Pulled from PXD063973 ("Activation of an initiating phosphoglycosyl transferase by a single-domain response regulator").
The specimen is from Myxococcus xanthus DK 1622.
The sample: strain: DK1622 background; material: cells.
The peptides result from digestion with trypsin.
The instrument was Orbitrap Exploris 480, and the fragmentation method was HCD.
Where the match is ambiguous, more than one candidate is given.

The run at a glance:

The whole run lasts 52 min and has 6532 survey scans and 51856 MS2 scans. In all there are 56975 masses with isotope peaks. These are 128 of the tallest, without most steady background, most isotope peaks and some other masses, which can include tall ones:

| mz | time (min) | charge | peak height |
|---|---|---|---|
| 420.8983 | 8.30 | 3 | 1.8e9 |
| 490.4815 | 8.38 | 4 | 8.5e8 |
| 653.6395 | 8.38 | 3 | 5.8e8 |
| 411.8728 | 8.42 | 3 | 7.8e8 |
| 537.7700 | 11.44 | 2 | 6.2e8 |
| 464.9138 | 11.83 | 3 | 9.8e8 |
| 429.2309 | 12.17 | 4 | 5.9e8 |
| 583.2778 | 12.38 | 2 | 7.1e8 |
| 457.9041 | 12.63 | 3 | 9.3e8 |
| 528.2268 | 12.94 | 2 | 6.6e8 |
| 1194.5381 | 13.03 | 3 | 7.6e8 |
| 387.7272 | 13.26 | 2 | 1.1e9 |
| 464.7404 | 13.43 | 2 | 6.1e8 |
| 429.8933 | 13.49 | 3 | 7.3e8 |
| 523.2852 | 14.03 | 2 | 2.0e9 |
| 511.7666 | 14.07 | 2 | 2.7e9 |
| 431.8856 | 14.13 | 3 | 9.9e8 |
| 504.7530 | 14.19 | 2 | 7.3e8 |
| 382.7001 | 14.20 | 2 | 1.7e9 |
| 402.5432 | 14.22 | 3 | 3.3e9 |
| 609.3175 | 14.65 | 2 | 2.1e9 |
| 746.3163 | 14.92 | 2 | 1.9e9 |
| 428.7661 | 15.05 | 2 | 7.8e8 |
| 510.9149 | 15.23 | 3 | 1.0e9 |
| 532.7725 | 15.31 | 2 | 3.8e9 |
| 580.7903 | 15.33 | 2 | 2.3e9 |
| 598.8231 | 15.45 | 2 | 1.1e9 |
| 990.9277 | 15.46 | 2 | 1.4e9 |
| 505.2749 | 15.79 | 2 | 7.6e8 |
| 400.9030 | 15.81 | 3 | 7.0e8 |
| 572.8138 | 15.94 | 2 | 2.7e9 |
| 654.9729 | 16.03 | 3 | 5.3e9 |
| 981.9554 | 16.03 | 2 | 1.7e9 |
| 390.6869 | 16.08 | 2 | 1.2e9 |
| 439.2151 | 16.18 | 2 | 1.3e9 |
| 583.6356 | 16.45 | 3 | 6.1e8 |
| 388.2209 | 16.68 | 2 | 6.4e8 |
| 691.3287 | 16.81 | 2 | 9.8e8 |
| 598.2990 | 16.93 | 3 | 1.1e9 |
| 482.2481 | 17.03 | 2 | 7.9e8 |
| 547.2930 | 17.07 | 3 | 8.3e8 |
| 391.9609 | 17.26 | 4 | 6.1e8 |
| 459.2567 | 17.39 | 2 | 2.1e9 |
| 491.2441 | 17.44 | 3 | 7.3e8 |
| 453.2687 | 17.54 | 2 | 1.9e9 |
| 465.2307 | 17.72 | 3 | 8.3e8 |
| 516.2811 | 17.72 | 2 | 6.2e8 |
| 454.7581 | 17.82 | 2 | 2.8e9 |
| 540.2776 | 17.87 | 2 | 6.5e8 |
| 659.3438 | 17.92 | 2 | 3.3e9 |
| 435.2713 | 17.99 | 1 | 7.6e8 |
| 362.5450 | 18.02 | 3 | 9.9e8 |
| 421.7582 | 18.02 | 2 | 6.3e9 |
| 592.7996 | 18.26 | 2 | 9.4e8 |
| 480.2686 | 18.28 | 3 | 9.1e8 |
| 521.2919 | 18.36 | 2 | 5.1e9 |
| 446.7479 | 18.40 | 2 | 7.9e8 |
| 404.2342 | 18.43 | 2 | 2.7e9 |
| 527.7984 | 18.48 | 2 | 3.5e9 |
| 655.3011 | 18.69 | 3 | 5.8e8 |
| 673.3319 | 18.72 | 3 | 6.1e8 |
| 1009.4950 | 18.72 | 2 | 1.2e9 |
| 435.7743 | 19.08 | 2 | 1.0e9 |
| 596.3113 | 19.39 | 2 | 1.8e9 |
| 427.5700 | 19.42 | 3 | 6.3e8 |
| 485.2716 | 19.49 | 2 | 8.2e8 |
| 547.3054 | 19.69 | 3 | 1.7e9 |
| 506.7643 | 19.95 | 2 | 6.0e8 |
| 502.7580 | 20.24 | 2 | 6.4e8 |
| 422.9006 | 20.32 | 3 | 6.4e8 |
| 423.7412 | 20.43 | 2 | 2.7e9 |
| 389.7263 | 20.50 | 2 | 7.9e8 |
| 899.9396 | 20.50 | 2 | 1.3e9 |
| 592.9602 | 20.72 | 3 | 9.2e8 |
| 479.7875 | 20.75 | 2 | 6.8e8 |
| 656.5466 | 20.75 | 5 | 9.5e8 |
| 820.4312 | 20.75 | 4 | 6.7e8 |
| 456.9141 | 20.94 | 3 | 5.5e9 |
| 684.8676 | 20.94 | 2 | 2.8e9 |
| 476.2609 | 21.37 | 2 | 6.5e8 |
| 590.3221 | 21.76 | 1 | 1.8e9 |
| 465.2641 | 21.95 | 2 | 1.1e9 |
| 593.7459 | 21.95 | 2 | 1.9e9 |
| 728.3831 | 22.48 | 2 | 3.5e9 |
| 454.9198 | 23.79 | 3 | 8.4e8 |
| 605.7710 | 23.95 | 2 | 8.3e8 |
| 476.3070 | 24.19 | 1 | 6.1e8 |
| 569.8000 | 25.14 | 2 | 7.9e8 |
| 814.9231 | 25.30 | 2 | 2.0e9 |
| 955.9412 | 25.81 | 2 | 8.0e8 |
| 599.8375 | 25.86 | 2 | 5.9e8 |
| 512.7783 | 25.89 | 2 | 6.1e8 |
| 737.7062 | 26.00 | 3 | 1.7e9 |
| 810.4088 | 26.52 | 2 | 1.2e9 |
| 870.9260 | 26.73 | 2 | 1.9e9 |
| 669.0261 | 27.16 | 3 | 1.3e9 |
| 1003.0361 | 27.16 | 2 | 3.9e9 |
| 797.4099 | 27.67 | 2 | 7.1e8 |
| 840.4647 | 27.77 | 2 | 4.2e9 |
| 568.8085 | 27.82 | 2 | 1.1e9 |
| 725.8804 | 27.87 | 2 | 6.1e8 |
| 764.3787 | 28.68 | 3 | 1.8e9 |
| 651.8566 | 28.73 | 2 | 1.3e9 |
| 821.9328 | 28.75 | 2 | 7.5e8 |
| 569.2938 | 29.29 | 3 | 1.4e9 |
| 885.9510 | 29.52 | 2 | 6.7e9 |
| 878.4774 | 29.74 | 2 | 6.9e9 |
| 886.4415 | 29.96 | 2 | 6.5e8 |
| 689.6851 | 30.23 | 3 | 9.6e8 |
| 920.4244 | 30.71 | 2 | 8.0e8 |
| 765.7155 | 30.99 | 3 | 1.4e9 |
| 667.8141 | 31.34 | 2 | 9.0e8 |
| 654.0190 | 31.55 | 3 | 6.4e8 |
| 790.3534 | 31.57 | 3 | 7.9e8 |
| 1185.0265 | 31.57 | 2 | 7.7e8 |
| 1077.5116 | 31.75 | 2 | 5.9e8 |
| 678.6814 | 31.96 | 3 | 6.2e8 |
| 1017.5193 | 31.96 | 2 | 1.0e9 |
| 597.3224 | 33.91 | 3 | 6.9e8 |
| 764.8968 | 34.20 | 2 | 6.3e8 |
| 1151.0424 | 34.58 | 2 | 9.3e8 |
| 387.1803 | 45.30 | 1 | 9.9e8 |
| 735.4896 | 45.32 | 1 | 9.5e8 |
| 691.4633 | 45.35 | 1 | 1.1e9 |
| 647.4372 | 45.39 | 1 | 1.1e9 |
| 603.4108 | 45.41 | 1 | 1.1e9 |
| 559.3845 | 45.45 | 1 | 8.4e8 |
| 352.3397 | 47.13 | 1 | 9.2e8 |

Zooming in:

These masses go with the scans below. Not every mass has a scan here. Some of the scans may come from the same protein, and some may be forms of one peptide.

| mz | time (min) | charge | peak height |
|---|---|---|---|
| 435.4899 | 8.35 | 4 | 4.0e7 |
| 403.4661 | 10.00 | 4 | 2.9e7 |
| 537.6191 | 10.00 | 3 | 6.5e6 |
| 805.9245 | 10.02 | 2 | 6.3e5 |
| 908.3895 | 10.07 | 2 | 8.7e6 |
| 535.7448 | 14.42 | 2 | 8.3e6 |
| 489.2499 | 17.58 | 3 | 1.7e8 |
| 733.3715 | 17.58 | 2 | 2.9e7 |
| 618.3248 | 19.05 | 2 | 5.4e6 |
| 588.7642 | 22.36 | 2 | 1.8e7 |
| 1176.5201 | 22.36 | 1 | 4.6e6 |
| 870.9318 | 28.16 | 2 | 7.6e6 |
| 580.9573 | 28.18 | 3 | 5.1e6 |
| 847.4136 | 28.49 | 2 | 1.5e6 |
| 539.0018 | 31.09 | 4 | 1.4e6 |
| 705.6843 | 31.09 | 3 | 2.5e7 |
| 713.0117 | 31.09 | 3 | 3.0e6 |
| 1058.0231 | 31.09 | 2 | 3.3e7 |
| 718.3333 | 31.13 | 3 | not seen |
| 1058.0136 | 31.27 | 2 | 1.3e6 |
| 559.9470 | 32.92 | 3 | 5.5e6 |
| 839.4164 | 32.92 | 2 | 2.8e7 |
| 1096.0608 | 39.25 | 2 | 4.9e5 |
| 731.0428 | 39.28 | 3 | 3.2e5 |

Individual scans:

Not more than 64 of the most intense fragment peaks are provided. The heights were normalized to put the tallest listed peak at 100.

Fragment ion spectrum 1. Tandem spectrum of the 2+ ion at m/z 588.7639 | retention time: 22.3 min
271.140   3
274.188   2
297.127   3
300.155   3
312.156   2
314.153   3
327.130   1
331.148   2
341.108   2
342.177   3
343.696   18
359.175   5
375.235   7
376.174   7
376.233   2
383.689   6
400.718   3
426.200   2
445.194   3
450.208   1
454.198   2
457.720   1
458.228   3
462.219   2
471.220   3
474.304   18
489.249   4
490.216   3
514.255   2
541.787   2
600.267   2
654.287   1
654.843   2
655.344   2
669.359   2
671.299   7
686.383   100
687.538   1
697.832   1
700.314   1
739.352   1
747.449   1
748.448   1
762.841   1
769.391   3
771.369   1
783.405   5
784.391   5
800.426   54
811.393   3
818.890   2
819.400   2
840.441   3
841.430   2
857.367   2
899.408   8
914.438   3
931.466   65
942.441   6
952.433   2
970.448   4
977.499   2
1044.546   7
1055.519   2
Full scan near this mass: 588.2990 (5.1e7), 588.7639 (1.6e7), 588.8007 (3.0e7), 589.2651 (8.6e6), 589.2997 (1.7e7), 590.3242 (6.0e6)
Interpreted peaks:
m/z 271.140: b(3) +AAQ
m/z 342.177: b(4) +A
m/z 471.220: b(5) +E
m/z 600.267: b(6) +E
m/z 671.299: b(7) +A
m/z 784.391: b(8) +L
m/z 899.408: b(9) +D
m/z 970.448: b(10) +A
m/z 454.198: b(5)-NH3
m/z 952.433: b(10)-H2O
Likeliest peptide: AAQAEEALDAMG
Estimated confidence: high
Alternatives: none

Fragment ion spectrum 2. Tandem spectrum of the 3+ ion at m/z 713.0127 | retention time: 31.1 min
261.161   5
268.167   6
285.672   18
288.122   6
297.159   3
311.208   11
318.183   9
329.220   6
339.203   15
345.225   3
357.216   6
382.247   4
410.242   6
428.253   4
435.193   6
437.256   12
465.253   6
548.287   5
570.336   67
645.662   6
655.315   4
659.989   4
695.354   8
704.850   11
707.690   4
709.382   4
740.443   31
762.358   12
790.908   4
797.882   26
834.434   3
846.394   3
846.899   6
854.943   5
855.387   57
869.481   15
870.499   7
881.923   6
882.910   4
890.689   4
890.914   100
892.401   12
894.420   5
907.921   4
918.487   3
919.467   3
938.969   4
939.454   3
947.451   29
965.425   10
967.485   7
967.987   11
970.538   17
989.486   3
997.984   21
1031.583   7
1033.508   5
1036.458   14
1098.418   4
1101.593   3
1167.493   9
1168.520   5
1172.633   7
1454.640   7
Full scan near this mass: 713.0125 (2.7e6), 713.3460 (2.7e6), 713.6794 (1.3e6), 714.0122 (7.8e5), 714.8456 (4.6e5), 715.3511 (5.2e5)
Interpreted peaks:
m/z 345.225: y(3) +GLR
m/z 570.336: y(5) +PQ
m/z 285.672: y(5) 2+
m/z 740.443: y(7) +GL
m/z 869.481: y(8) +E
m/z 970.538: y(9) +T
m/z 1101.593: y(10) +M
m/z 655.315: y(12) 2+ +D[Cation:Na]A
m/z 704.850: y(13) 2+ +V
m/z 762.358: y(14) 2+ +D
m/z 797.882: y(15) 2+ +A
m/z 855.387: y(16) 2+ +D
m/z 890.914: y(17) 2+ +A
m/z 947.451: y(18) 2+ +L
m/z 997.984: y(19) 2+ +T
m/z 1033.508: y(20) 2+ +A
m/z 357.216: b(4)
m/z 428.253: b(5) +A
m/z 965.425: b(10)
m/z 1036.458: b(11) +A
m/z 1167.493: b(12) +M
m/z 846.394: y(16)-H2O 2+
m/z 881.923: y(17)-H2O 2+
m/z 339.203: b(4)-H2O
m/z 410.242: b(5)-H2O
m/z 329.220: a(4)
m/z 268.167: internal GLP
m/z 288.122: internal TEG
m/z 846.899: y(16)-H2O 2+ 13C
Likeliest peptide: AATLADADVDAMTEGLPQGLR plus a sodium ion in place of a proton (+21.982 Da), site not determined
Estimated confidence: high
Alternatives: none

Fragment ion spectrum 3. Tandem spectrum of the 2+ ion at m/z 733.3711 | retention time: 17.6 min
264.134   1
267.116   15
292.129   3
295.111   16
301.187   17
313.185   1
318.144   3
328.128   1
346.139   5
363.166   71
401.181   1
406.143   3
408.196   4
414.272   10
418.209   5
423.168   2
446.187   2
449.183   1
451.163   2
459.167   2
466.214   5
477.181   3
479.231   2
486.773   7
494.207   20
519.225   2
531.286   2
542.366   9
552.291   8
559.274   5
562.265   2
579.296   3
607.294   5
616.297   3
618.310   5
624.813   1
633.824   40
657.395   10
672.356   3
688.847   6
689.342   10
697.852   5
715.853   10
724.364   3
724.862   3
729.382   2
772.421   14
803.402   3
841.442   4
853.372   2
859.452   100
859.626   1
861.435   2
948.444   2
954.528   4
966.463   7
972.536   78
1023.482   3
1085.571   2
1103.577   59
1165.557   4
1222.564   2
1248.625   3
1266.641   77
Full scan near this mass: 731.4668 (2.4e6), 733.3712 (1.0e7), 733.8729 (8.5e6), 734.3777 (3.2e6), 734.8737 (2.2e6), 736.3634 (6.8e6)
Interpreted peaks:
m/z 301.187: y(3) +GPK
m/z 414.272: y(4) +I
m/z 542.366: y(5) +K
m/z 657.395: y(6) +D
m/z 772.421: y(7) +D
m/z 859.452: y(8) +S
m/z 972.536: y(9) +I
m/z 486.773: y(9) 2+
m/z 1103.577: y(10) +M
m/z 552.291: y(10) 2+
m/z 1266.641: y(11) +Y
m/z 633.824: y(11) 2+
m/z 697.852: y(12) 2+ +Q
m/z 363.166: b(3) +AQY
m/z 494.207: b(4) +M
m/z 607.294: b(5) +I
m/z 1165.557: b(10)
m/z 841.442: y(8)-H2O
m/z 954.528: y(9)-H2O
m/z 1085.571: y(10)-H2O
m/z 1248.625: y(11)-H2O
m/z 624.813: y(11)-H2O 2+
m/z 688.847: y(12)-H2O 2+
m/z 689.342: y(12)-NH3 2+
m/z 346.139: b(3)-NH3
m/z 477.181: b(4)-NH3
m/z 466.214: a(4)
m/z 579.296: a(5)
m/z 724.364: precursor-H2O 2+
m/z 724.862: precursor-NH3 2+
m/z 264.134: internal QY-CO
m/z 267.116: internal YM-CO
m/z 292.129: internal QY
m/z 295.111: internal YM
m/z 408.196: internal YMI
m/z 423.168: internal QYM
m/z 446.187: internal SDDK
Likeliest peptide: AQYMISDDKIGPK
Estimated confidence: very high
Alternatives: none

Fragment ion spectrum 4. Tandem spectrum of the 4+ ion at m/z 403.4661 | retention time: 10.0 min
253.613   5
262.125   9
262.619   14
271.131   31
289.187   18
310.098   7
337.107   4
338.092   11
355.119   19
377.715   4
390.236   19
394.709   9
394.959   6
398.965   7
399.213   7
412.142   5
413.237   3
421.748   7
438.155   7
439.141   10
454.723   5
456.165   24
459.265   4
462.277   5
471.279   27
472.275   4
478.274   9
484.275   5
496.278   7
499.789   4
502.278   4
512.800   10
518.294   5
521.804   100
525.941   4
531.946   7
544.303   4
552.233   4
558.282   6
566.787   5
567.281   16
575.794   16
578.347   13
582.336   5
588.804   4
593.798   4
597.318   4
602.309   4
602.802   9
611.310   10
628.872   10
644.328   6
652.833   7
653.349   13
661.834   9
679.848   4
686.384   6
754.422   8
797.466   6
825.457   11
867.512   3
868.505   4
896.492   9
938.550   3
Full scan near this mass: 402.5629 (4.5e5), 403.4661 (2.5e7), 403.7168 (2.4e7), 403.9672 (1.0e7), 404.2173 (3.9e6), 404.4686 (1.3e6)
Interpreted peaks:
m/z 289.187: y(3) +AAK
m/z 390.236: y(4) +T
m/z 518.294: y(6) +GA
m/z 686.384: y(8) +PA
m/z 421.748: y(9) 2+ +R
m/z 471.279: y(10) 2+ +V
m/z 521.804: y(11) 2+ +T
m/z 578.347: y(12) 2+ +I
m/z 628.872: y(13) 2+ +T
m/z 484.275: y(15) 3+ +GH
m/z 355.119: b(3) +C[Carbamidomethyl]GH
m/z 456.165: b(4) +T
m/z 575.794: b(11) 2+
m/z 611.310: b(12) 2+ +A
m/z 661.834: b(13) 2+ +T
m/z 825.457: y(9)-NH3
m/z 413.237: y(9)-NH3 2+
m/z 462.277: y(10)-H2O 2+
m/z 512.800: y(11)-H2O 2+
m/z 337.107: b(3)-H2O
m/z 438.155: b(4)-H2O
m/z 454.723: b(8)-NH3 2+
m/z 566.787: b(11)-H2O 2+
m/z 567.281: b(11)-NH3 2+
m/z 602.309: b(12)-H2O 2+
m/z 602.802: b(12)-NH3 2+
m/z 652.833: b(13)-H2O 2+
m/z 398.965: precursor-H2O 4+
m/z 399.213: precursor-NH3 4+
Likeliest peptide: C[Carbamidomethyl]GHTITVRPAGATAAK
Estimated confidence: very high
Alternatives: none

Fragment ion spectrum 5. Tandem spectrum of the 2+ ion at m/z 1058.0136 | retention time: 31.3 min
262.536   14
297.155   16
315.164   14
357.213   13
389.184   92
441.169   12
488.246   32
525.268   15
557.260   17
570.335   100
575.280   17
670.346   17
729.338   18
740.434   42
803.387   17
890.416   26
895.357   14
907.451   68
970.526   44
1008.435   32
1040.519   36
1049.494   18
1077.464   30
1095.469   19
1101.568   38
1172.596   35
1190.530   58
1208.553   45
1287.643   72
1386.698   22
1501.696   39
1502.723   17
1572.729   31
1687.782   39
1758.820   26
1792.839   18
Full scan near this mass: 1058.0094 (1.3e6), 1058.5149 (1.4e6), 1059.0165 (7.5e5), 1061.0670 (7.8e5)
Relative to scan 2, this peptide measures about 22.00 Da lighter. Recurring here: scan 2's b(4), y(5), y(7), y(9) and y(10).
Interpreted peaks:
m/z 570.335: y(5)
m/z 740.434: y(7) +GL
m/z 970.526: y(9) +TE
m/z 1101.568: y(10) +M
m/z 1172.596: y(11) +A
m/z 1287.643: y(12) +D
m/z 1386.698: y(13) +V
m/z 1687.782: y(16) +DAD
m/z 1758.820: y(17) +A
m/z 357.213: b(4)
m/z 729.338: b(8)
m/z 525.268: b(6)-H2O
m/z 1049.494: precursor-NH3 2+
Likeliest peptide: AATLADADVDAMTEGLPQGLR
Estimated confidence: high
Alternatives: none

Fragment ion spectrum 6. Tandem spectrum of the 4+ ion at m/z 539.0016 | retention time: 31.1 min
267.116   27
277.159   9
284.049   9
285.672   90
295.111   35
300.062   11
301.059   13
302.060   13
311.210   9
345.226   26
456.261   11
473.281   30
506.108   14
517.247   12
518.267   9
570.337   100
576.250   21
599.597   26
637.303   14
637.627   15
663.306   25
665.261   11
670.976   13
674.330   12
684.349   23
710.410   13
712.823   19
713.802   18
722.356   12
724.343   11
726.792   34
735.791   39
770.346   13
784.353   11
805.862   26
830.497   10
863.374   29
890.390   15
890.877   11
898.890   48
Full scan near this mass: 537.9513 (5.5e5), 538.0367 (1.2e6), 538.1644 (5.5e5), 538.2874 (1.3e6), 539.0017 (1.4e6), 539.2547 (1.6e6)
Interpreted peaks:
m/z 345.226: y(3) +GLR
m/z 473.281: y(4) +Q
m/z 570.337: y(5) +P
m/z 285.672: y(5) 2+
m/z 663.306: y(12) 2+
m/z 712.823: y(13) 2+ +V
m/z 770.346: y(14) 2+ +D
m/z 805.862: y(15) 2+ +A
m/z 863.374: y(16) 2+ +D
m/z 898.890: y(17) 2+ +A
m/z 456.261: y(4)-NH3
m/z 277.159: y(5)-NH3 2+
m/z 890.390: y(17)-NH3 2+
Likeliest peptide: AATLADADVDAMTEGLPQGLR with a calcium ion in place of two protons (+37.947 Da) (unlocalised)
Estimated confidence: low
Alternatives: none

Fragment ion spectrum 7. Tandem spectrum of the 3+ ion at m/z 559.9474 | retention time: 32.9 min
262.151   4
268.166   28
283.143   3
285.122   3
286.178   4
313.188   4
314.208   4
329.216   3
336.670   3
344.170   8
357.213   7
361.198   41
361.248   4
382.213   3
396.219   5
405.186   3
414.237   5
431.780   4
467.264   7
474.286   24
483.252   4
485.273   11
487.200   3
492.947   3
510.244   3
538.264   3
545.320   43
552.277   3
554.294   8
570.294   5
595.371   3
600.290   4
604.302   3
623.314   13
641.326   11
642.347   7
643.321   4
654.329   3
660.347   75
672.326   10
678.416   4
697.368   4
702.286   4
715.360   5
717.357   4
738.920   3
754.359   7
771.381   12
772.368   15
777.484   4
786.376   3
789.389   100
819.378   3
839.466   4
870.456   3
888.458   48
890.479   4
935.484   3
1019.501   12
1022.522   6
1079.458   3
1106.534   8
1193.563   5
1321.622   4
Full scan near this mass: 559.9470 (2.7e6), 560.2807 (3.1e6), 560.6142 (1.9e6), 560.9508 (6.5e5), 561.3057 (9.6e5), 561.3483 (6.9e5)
Interpreted peaks:
m/z 361.198: y(2) +WR
m/z 474.286: y(3) +I
m/z 545.320: y(4) +A
m/z 660.347: y(5) +D
m/z 789.389: y(6) +E
m/z 888.458: y(7) +V
m/z 1019.501: y(8) +M
m/z 1106.534: y(9) +S
m/z 1193.563: y(10) +S
m/z 1321.622: y(12) +GA
m/z 286.178: b(3) +ATL
m/z 357.213: b(4) +A
m/z 414.237: b(5) +G
m/z 485.273: b(6) +A
m/z 344.170: y(2)-NH3
m/z 643.321: y(5)-NH3
m/z 771.381: y(6)-H2O
m/z 870.456: y(7)-H2O
m/z 268.166: b(3)-H2O
m/z 467.264: b(6)-H2O
m/z 554.294: b(7)-H2O
m/z 641.326: b(8)-H2O
m/z 772.368: b(9)-H2O
m/z 329.216: a(4)
m/z 313.188: internal LAGA
Likeliest peptide: ATLAGASSMVEDAIWR
Estimated confidence: very high
Alternatives: none

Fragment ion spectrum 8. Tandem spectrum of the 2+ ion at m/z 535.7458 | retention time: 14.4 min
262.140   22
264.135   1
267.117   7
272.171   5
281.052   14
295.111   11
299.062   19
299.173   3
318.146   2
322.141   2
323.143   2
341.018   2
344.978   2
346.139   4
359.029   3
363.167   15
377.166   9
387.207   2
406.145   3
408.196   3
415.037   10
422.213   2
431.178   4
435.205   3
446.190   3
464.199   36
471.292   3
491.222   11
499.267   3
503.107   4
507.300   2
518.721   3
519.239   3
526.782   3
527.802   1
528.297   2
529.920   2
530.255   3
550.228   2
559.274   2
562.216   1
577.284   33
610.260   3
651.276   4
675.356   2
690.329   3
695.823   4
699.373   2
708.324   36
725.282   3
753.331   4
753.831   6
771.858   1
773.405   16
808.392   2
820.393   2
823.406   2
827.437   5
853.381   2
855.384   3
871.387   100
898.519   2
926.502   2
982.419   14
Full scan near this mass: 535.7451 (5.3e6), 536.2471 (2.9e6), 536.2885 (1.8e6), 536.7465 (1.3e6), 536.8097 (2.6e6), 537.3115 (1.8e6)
Against scan 3, this peptide measures about 395.25 Da lighter. The peaks in common include that scan's b(3). Shifted by that mass: scan 3's y(6) to 262.140 (y(2) here), y(7) to 377.166 (y(3) here), y(8) to 464.199 (y(4) here), y(9) to 577.284 (y(5) here), y(10) to 708.324 (y(6) here).
Interpreted peaks:
m/z 262.140: y(2) +DK
m/z 377.166: y(3) +D
m/z 464.199: y(4) +S
m/z 577.284: y(5) +I
m/z 708.324: y(6) +M
m/z 871.387: y(7) +Y
m/z 363.167: b(3) +AQY
m/z 446.190: y(4)-H2O
m/z 559.274: y(5)-H2O
m/z 853.381: y(7)-H2O
m/z 982.419: y(8)-NH3
m/z 491.222: y(8)-H2O 2+
m/z 346.139: b(3)-NH3
m/z 267.117: internal YM-CO
m/z 295.111: internal YM
m/z 408.196: internal YMI
m/z 431.178: internal ISDD
Likeliest peptide: AQYMISDDK
Estimated confidence: very high
Alternatives: none

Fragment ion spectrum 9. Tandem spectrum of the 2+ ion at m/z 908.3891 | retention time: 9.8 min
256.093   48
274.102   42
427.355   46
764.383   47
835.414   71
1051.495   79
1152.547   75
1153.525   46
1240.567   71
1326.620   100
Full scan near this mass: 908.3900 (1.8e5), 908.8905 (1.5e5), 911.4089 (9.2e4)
Interpreted peaks:
m/z 764.383: y(8)
m/z 835.414: y(9) +A
m/z 1051.495: y(11) +SE
m/z 1152.547: y(12) +T
m/z 1326.620: y(14) +SS
m/z 274.102: b(3) +DSA
m/z 256.093: b(3)-H2O
Likeliest peptide: DSASESSTSEASASTDVGK
Estimated confidence: high
Alternatives: none

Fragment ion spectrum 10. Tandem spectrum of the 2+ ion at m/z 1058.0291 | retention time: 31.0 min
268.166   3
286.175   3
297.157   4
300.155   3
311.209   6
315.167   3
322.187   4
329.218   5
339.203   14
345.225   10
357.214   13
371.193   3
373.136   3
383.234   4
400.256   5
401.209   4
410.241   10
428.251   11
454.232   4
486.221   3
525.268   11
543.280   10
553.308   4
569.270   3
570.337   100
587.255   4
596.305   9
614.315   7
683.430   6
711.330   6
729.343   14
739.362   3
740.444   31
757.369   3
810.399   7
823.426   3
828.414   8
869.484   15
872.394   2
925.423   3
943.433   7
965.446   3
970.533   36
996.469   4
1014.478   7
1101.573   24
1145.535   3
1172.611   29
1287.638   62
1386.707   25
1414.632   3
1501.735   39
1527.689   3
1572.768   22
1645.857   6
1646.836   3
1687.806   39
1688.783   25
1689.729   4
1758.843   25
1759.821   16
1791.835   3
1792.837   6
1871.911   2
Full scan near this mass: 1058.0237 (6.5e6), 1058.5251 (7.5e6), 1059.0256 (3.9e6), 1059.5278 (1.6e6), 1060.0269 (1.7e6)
The same precursor as scan 5 and at about the same time. The peaks in common include scan 5's y(7), y(9), y(10), y(11), y(12), y(13), y(16) and y(17).
Interpreted peaks:
m/z 345.225: y(3) +GLR
m/z 570.337: y(5) +PQ
m/z 740.444: y(7) +GL
m/z 869.484: y(8) +E
m/z 970.533: y(9) +T
m/z 1101.573: y(10) +M
m/z 1172.611: y(11) +A
m/z 1287.638: y(12) +D
m/z 1386.707: y(13) +V
m/z 1501.735: y(14) +D
m/z 1572.768: y(15) +A
m/z 1687.806: y(16) +D
m/z 1758.843: y(17) +A
m/z 1871.911: y(18) +L
m/z 357.214: b(4)
m/z 428.251: b(5) +A
m/z 543.280: b(6) +D
m/z 614.315: b(7) +A
m/z 729.343: b(8) +D
m/z 828.414: b(9) +V
m/z 943.433: b(10) +D
m/z 1014.478: b(11) +A
m/z 553.308: y(5)-NH3
m/z 339.203: b(4)-H2O
m/z 410.241: b(5)-H2O
m/z 525.268: b(6)-H2O
m/z 596.305: b(7)-H2O
m/z 711.330: b(8)-H2O
m/z 810.399: b(9)-H2O
m/z 925.423: b(10)-H2O
m/z 996.469: b(11)-H2O
m/z 1527.689: b(16)-H2O
m/z 329.218: a(4)
m/z 400.256: a(5)
m/z 268.166: internal GLP
m/z 286.175: internal ATL
m/z 300.155: internal LAD
m/z 371.193: internal LADA
m/z 373.136: internal ADAD
Likeliest peptide: AATLADADVDAMTEGLPQGLR
Estimated confidence: high
Alternatives: none

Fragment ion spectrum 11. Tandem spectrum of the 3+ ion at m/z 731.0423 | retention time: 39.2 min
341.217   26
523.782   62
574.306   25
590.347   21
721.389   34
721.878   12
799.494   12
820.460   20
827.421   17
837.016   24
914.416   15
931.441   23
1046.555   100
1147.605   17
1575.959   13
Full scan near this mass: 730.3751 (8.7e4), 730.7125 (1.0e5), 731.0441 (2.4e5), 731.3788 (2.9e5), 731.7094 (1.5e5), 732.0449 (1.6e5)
Interpreted peaks:
m/z 590.347: y(6)
m/z 721.389: y(7) +M
m/z 820.460: y(8) +V
m/z 1046.555: y(10) +PE
m/z 523.782: y(10) 2+
m/z 1147.605: y(11) +T
m/z 574.306: y(11) 2+
m/z 341.217: b(3) +NLL
m/z 931.441: b(8)
m/z 914.416: b(8)-NH3
Likeliest peptide: NLLFC[Carbamidomethyl]PDAITPEVMGSLSVK
Estimated confidence: high
Alternatives: none

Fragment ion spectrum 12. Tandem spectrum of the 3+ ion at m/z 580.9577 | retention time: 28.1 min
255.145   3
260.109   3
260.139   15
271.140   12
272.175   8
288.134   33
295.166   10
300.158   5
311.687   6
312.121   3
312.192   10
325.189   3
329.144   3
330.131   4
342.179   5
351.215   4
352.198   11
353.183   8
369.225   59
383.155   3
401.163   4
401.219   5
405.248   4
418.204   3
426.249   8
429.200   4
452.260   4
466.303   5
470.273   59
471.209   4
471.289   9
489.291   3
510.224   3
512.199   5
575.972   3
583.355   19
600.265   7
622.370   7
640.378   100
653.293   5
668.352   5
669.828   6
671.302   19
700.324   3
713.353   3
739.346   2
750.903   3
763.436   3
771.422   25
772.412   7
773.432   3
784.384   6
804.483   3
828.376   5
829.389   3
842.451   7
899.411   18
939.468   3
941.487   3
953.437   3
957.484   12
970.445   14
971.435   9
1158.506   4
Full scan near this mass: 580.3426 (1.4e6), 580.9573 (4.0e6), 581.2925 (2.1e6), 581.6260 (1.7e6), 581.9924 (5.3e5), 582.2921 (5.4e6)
Relative to scan 1, the neutral mass is about 564.34 Da heavier. Shared peaks include that scan's b(3), b(4), b(6), b(7), b(8), b(9) and b(10).
Interpreted peaks:
m/z 272.175: y(2) +PR
m/z 369.225: y(3) +P
m/z 470.273: y(4) +T
m/z 583.355: y(5) +L
m/z 640.378: y(6) +G
m/z 771.422: y(7) +M
m/z 842.451: y(8) +A
m/z 957.484: y(9) +D
m/z 271.140: b(3) +AAQ
m/z 342.179: b(4) +A
m/z 600.265: b(6) +EE
m/z 671.302: b(7) +A
m/z 784.384: b(8) +L
m/z 899.411: b(9) +D
m/z 970.445: b(10) +A
m/z 1158.506: b(12) +MG
m/z 255.145: y(2)-NH3
m/z 351.215: y(3)-H2O
m/z 352.198: y(3)-NH3
m/z 452.260: y(4)-H2O
m/z 622.370: y(6)-H2O
m/z 311.687: y(6)-H2O 2+
m/z 939.468: y(9)-H2O
m/z 653.293: b(7)-H2O
m/z 953.437: b(10)-NH3
m/z 260.109: internal AMG
m/z 300.158: internal ALD
m/z 312.121: internal AEE-H2O
m/z 312.192: internal LTP
m/z 329.144: internal QAE
m/z 330.131: internal AEE
m/z 429.200: internal EALD
Likeliest peptide: AAQAEEALDAMGLTPPR
Estimated confidence: very high
Alternatives: none

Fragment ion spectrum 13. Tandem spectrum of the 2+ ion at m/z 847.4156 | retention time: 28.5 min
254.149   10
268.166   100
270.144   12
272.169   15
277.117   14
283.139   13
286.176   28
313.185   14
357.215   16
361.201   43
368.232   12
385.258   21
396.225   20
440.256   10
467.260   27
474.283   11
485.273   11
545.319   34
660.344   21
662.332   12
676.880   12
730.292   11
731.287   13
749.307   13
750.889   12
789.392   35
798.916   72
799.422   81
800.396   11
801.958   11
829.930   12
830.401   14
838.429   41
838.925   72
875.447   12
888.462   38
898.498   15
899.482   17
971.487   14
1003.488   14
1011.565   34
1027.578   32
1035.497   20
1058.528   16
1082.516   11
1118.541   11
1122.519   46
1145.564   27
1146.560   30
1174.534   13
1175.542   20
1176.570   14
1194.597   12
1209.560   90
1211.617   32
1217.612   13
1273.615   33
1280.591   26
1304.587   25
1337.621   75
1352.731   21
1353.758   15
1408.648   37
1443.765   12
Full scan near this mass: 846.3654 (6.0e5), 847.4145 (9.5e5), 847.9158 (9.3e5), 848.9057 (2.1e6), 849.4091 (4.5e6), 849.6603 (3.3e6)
Relative to scan 7, the neutral mass is about 16.00 Da heavier. Recurring here: scan 7's b(4), b(6), y(2), y(3), y(4), y(5), y(6) and y(7). Moved by the same mass: scan 7's y(8) to 1035.497, y(9) to 1122.519, y(10) to 1209.560, y(12) to 1337.621.
Interpreted peaks:
m/z 361.201: y(2) +WR
m/z 474.283: y(3) +I
m/z 545.319: y(4) +A
m/z 660.344: y(5) +D
m/z 789.392: y(6) +E
m/z 888.462: y(7) +V
m/z 1035.497: y(8) +M[Oxidation]
m/z 1122.519: y(9) +S
m/z 1209.560: y(10) +S
m/z 1280.591: y(11) +A
m/z 1337.621: y(12) +G
m/z 1408.648: y(13) +A
m/z 286.176: b(3) +ATL
m/z 357.215: b(4) +A
m/z 485.273: b(6) +GA
m/z 1058.528: y(9)-CH4SO
m/z 1145.564: y(10)-CH4SO
m/z 1273.615: y(12)-CH4SO
m/z 268.166: b(3)-H2O
m/z 396.225: b(5)-H2O
m/z 467.260: b(6)-H2O
m/z 1146.560: y(10)-CH4SO 13C
Likeliest peptide: ATLAGASSM[Oxidation]VEDAIWR
Estimated confidence: very high
Alternatives: none

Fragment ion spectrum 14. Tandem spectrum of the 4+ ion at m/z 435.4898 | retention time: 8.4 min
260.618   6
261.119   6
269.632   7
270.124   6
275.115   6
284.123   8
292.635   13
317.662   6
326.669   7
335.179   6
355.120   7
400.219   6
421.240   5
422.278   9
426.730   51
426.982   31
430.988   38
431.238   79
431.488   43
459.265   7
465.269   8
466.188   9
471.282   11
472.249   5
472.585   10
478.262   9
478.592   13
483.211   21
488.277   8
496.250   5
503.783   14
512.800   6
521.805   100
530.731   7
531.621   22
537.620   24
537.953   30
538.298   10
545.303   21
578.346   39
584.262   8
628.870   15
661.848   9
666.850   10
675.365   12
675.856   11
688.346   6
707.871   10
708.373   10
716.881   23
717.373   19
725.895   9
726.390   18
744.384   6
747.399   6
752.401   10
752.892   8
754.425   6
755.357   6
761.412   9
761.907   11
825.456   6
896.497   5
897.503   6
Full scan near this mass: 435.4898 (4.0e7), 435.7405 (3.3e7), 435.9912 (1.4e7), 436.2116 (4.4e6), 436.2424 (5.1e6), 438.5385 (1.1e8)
Against scan 4, the neutral mass is about 128.09 Da heavier. Shared peaks include that scan's y(10) 2+, y(11) 2+, y(12) 2+ and y(13) 2+. Moved by the same mass, divided by the ion's charge: that scan's b(3) to 483.211 (b(4) here), b(4) to 584.262 (b(5) here), b(12) 2+ to 675.365 (b(13) 2+ here).
Interpreted peaks:
m/z 471.282: y(10) 2+
m/z 521.805: y(11) 2+ +T
m/z 578.346: y(12) 2+ +I
m/z 628.870: y(13) 2+ +T
m/z 465.269: y(14) 3+ +H
m/z 537.620: y(16) 3+ +C[Carbamidomethyl]G
m/z 483.211: b(4)
m/z 584.262: b(5) +T
m/z 292.635: b(5) 2+
m/z 675.365: b(13) 2+
m/z 531.621: b(16) 3+ +TAA
m/z 335.179: y(8)-NH3 2+
m/z 825.456: y(9)-NH3
m/z 512.800: y(11)-H2O 2+
m/z 466.188: b(4)-NH3
m/z 284.123: b(5)-NH3 2+
m/z 666.850: b(13)-NH3 2+
m/z 716.881: b(14)-H2O 2+
m/z 717.373: b(14)-NH3 2+
m/z 752.401: b(15)-H2O 2+
m/z 752.892: b(15)-NH3 2+
m/z 430.988: precursor-H2O 4+
m/z 431.238: precursor-NH3 4+
m/z 355.120: internal C[Carbamidomethyl]GH
m/z 431.488: precursor-NH3 4+ 13C
m/z 537.953: y(16) 3+ 13C
Likeliest peptide: KC[Carbamidomethyl]GHTITVRPAGATAAK
Estimated confidence: very high
Alternatives: none

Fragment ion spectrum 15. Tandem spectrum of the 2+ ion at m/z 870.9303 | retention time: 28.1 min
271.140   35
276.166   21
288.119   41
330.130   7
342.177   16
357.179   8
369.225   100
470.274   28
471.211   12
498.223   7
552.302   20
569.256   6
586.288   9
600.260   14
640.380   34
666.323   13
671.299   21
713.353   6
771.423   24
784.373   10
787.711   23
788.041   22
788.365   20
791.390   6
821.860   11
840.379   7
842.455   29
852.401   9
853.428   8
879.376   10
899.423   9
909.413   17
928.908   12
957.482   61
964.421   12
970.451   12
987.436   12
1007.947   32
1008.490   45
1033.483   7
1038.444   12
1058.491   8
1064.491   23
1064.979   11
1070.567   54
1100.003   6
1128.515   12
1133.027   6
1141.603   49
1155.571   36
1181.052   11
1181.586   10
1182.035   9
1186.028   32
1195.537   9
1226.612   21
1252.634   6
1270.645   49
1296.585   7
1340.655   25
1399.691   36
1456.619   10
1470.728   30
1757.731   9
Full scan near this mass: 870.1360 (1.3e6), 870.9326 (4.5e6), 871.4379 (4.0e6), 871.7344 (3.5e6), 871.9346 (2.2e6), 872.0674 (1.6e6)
The same neutral mass as scan 12, at another charge and at about the same time. Recurring here: scan 12's b(7), b(10), y(3), y(4), y(6), y(7), y(8) and y(9).
Interpreted peaks:
m/z 369.225: y(3) +PPR
m/z 470.274: y(4) +T
m/z 640.380: y(6) +GL
m/z 771.423: y(7) +M
m/z 842.455: y(8) +A
m/z 957.482: y(9) +D
m/z 1070.567: y(10) +L
m/z 1141.603: y(11) +A
m/z 1270.645: y(12) +E
m/z 1399.691: y(13) +E
m/z 1470.728: y(14) +A
m/z 271.140: b(3) +AAQ
m/z 342.177: b(4) +A
m/z 600.260: b(6) +EE
m/z 671.299: b(7) +A
m/z 970.451: b(10) +LDA
m/z 1252.634: y(12)-H2O
m/z 791.390: y(15)-NH3 2+
m/z 330.130: internal AEE
Likeliest peptide: AAQAEEALDAMGLTPPR
Estimated confidence: very high
Alternatives: none
Probable second peptide in the scan: SEALNAFGNDAVYIEK (2+), giving b(3) 288.119, y(4) 552.302, y(10) 1155.571, y(11) 1226.612, y(12) 1340.655

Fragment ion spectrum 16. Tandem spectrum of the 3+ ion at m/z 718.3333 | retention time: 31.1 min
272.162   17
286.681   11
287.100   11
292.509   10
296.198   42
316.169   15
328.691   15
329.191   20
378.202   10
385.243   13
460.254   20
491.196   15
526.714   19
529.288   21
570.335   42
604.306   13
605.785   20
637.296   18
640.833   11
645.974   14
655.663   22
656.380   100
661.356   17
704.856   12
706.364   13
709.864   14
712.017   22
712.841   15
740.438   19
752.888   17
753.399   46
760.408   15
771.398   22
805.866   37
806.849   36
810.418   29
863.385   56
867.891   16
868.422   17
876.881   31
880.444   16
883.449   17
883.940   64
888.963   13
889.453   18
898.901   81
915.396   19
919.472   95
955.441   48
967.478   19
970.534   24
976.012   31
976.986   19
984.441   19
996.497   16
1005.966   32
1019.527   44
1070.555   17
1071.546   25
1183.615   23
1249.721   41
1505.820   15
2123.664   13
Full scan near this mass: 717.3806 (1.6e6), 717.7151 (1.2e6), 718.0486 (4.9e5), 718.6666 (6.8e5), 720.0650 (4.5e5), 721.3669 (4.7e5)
Interpreted peaks:
m/z 570.335: y(5)
m/z 740.438: y(7) +GL
m/z 970.534: y(9) +TE
m/z 712.841: y(13) 2+
m/z 805.866: y(15) 2+ +AD
m/z 863.385: y(16) 2+ +D
m/z 898.901: y(17) 2+ +A
m/z 955.441: y(18) 2+ +L
m/z 637.296: y(18) 3+
m/z 1005.966: y(19) 2+ +T
m/z 810.418: b(9)-H2O
Likeliest peptide: AATLADADVDAMTEGLPQGLR, carrying a calcium ion in place of two protons (+37.947 Da) at an undetermined site
Estimated confidence: low
Alternatives: none

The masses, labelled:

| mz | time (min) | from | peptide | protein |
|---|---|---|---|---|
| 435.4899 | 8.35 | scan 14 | KC[Carbamidomethyl]GHTITVRPAGATAAK | agmX |
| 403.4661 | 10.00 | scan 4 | C[Carbamidomethyl]GHTITVRPAGATAAK | agmX |
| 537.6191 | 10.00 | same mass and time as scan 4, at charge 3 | C[Carbamidomethyl]GHTITVRPAGATAAK | agmX |
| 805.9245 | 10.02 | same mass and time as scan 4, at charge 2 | C[Carbamidomethyl]GHTITVRPAGATAAK | agmX |
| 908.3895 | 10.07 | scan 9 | DSASESSTSEASASTDVGK | agmX |
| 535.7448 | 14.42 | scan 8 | AQYMISDDK | agmX |
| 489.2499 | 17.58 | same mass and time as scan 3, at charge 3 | AQYMISDDKIGPK | agmX |
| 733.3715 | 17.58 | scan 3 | AQYMISDDKIGPK | agmX |
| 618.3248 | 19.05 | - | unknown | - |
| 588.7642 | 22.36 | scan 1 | AAQAEEALDAMG | non-specific serine/threonine protein kinase (Q1D2X1) |
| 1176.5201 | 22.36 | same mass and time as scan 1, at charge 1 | AAQAEEALDAMG | non-specific serine/threonine protein kinase (Q1D2X1) |
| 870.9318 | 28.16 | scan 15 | AAQAEEALDAMGLTPPR | non-specific serine/threonine protein kinase (Q1D2X1) |
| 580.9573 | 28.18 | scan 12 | AAQAEEALDAMGLTPPR | non-specific serine/threonine protein kinase (Q1D2X1) |
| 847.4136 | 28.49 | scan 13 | ATLAGASSM[Oxidation]VEDAIWR | non-specific serine/threonine protein kinase (Q1D2X1) |
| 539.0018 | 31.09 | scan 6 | AATLADADVDAMTEGLPQGLR plus a calcium ion in place of two protons (+37.947 Da), site not determined (only a guess) | non-specific serine/threonine protein kinase (Q1D2X1), if the peptide is right |
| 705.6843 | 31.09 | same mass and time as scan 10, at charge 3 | AATLADADVDAMTEGLPQGLR | non-specific serine/threonine protein kinase (Q1D2X1) |
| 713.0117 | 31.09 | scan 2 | AATLADADVDAMTEGLPQGLR with a sodium ion in place of a proton (+21.982 Da) (unlocalised) | non-specific serine/threonine protein kinase (Q1D2X1) |
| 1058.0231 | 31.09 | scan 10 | AATLADADVDAMTEGLPQGLR | non-specific serine/threonine protein kinase (Q1D2X1) |
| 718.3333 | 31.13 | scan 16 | AATLADADVDAMTEGLPQGLR and a calcium ion in place of two protons (+37.947 Da), position not fixed by the fragments (only a guess) | non-specific serine/threonine protein kinase (Q1D2X1), if the peptide is right |
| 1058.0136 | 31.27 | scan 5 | AATLADADVDAMTEGLPQGLR | non-specific serine/threonine protein kinase (Q1D2X1) |
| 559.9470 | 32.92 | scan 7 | ATLAGASSMVEDAIWR | non-specific serine/threonine protein kinase (Q1D2X1) |
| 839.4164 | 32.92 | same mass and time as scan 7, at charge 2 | ATLAGASSMVEDAIWR | non-specific serine/threonine protein kinase (Q1D2X1) |
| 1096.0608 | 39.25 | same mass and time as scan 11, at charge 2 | NLLFC[Carbamidomethyl]PDAITPEVMGSLSVK | non-specific serine/threonine protein kinase (Q1D2X1) |
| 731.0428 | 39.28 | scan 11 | NLLFC[Carbamidomethyl]PDAITPEVMGSLSVK | non-specific serine/threonine protein kinase (Q1D2X1) |

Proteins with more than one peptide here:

- Scans 1, 2, 5, 7, 10, 11, 12, 13 and 15: 5 peptides of non-specific serine/threonine protein kinase (MXAN_4841, Q1D2X1). These scans cover residues 262-281, 293-329 and 375-391 of its 404 residues. Scans 6 and 16 may belong here too.
- Scans 3, 4, 8, 9 and 14: 5 peptides of Adventurous gliding motility protein AgmX (agmX, Q1D2V2). These scans cover residues 10-22 and 30-65 of its 674 residues.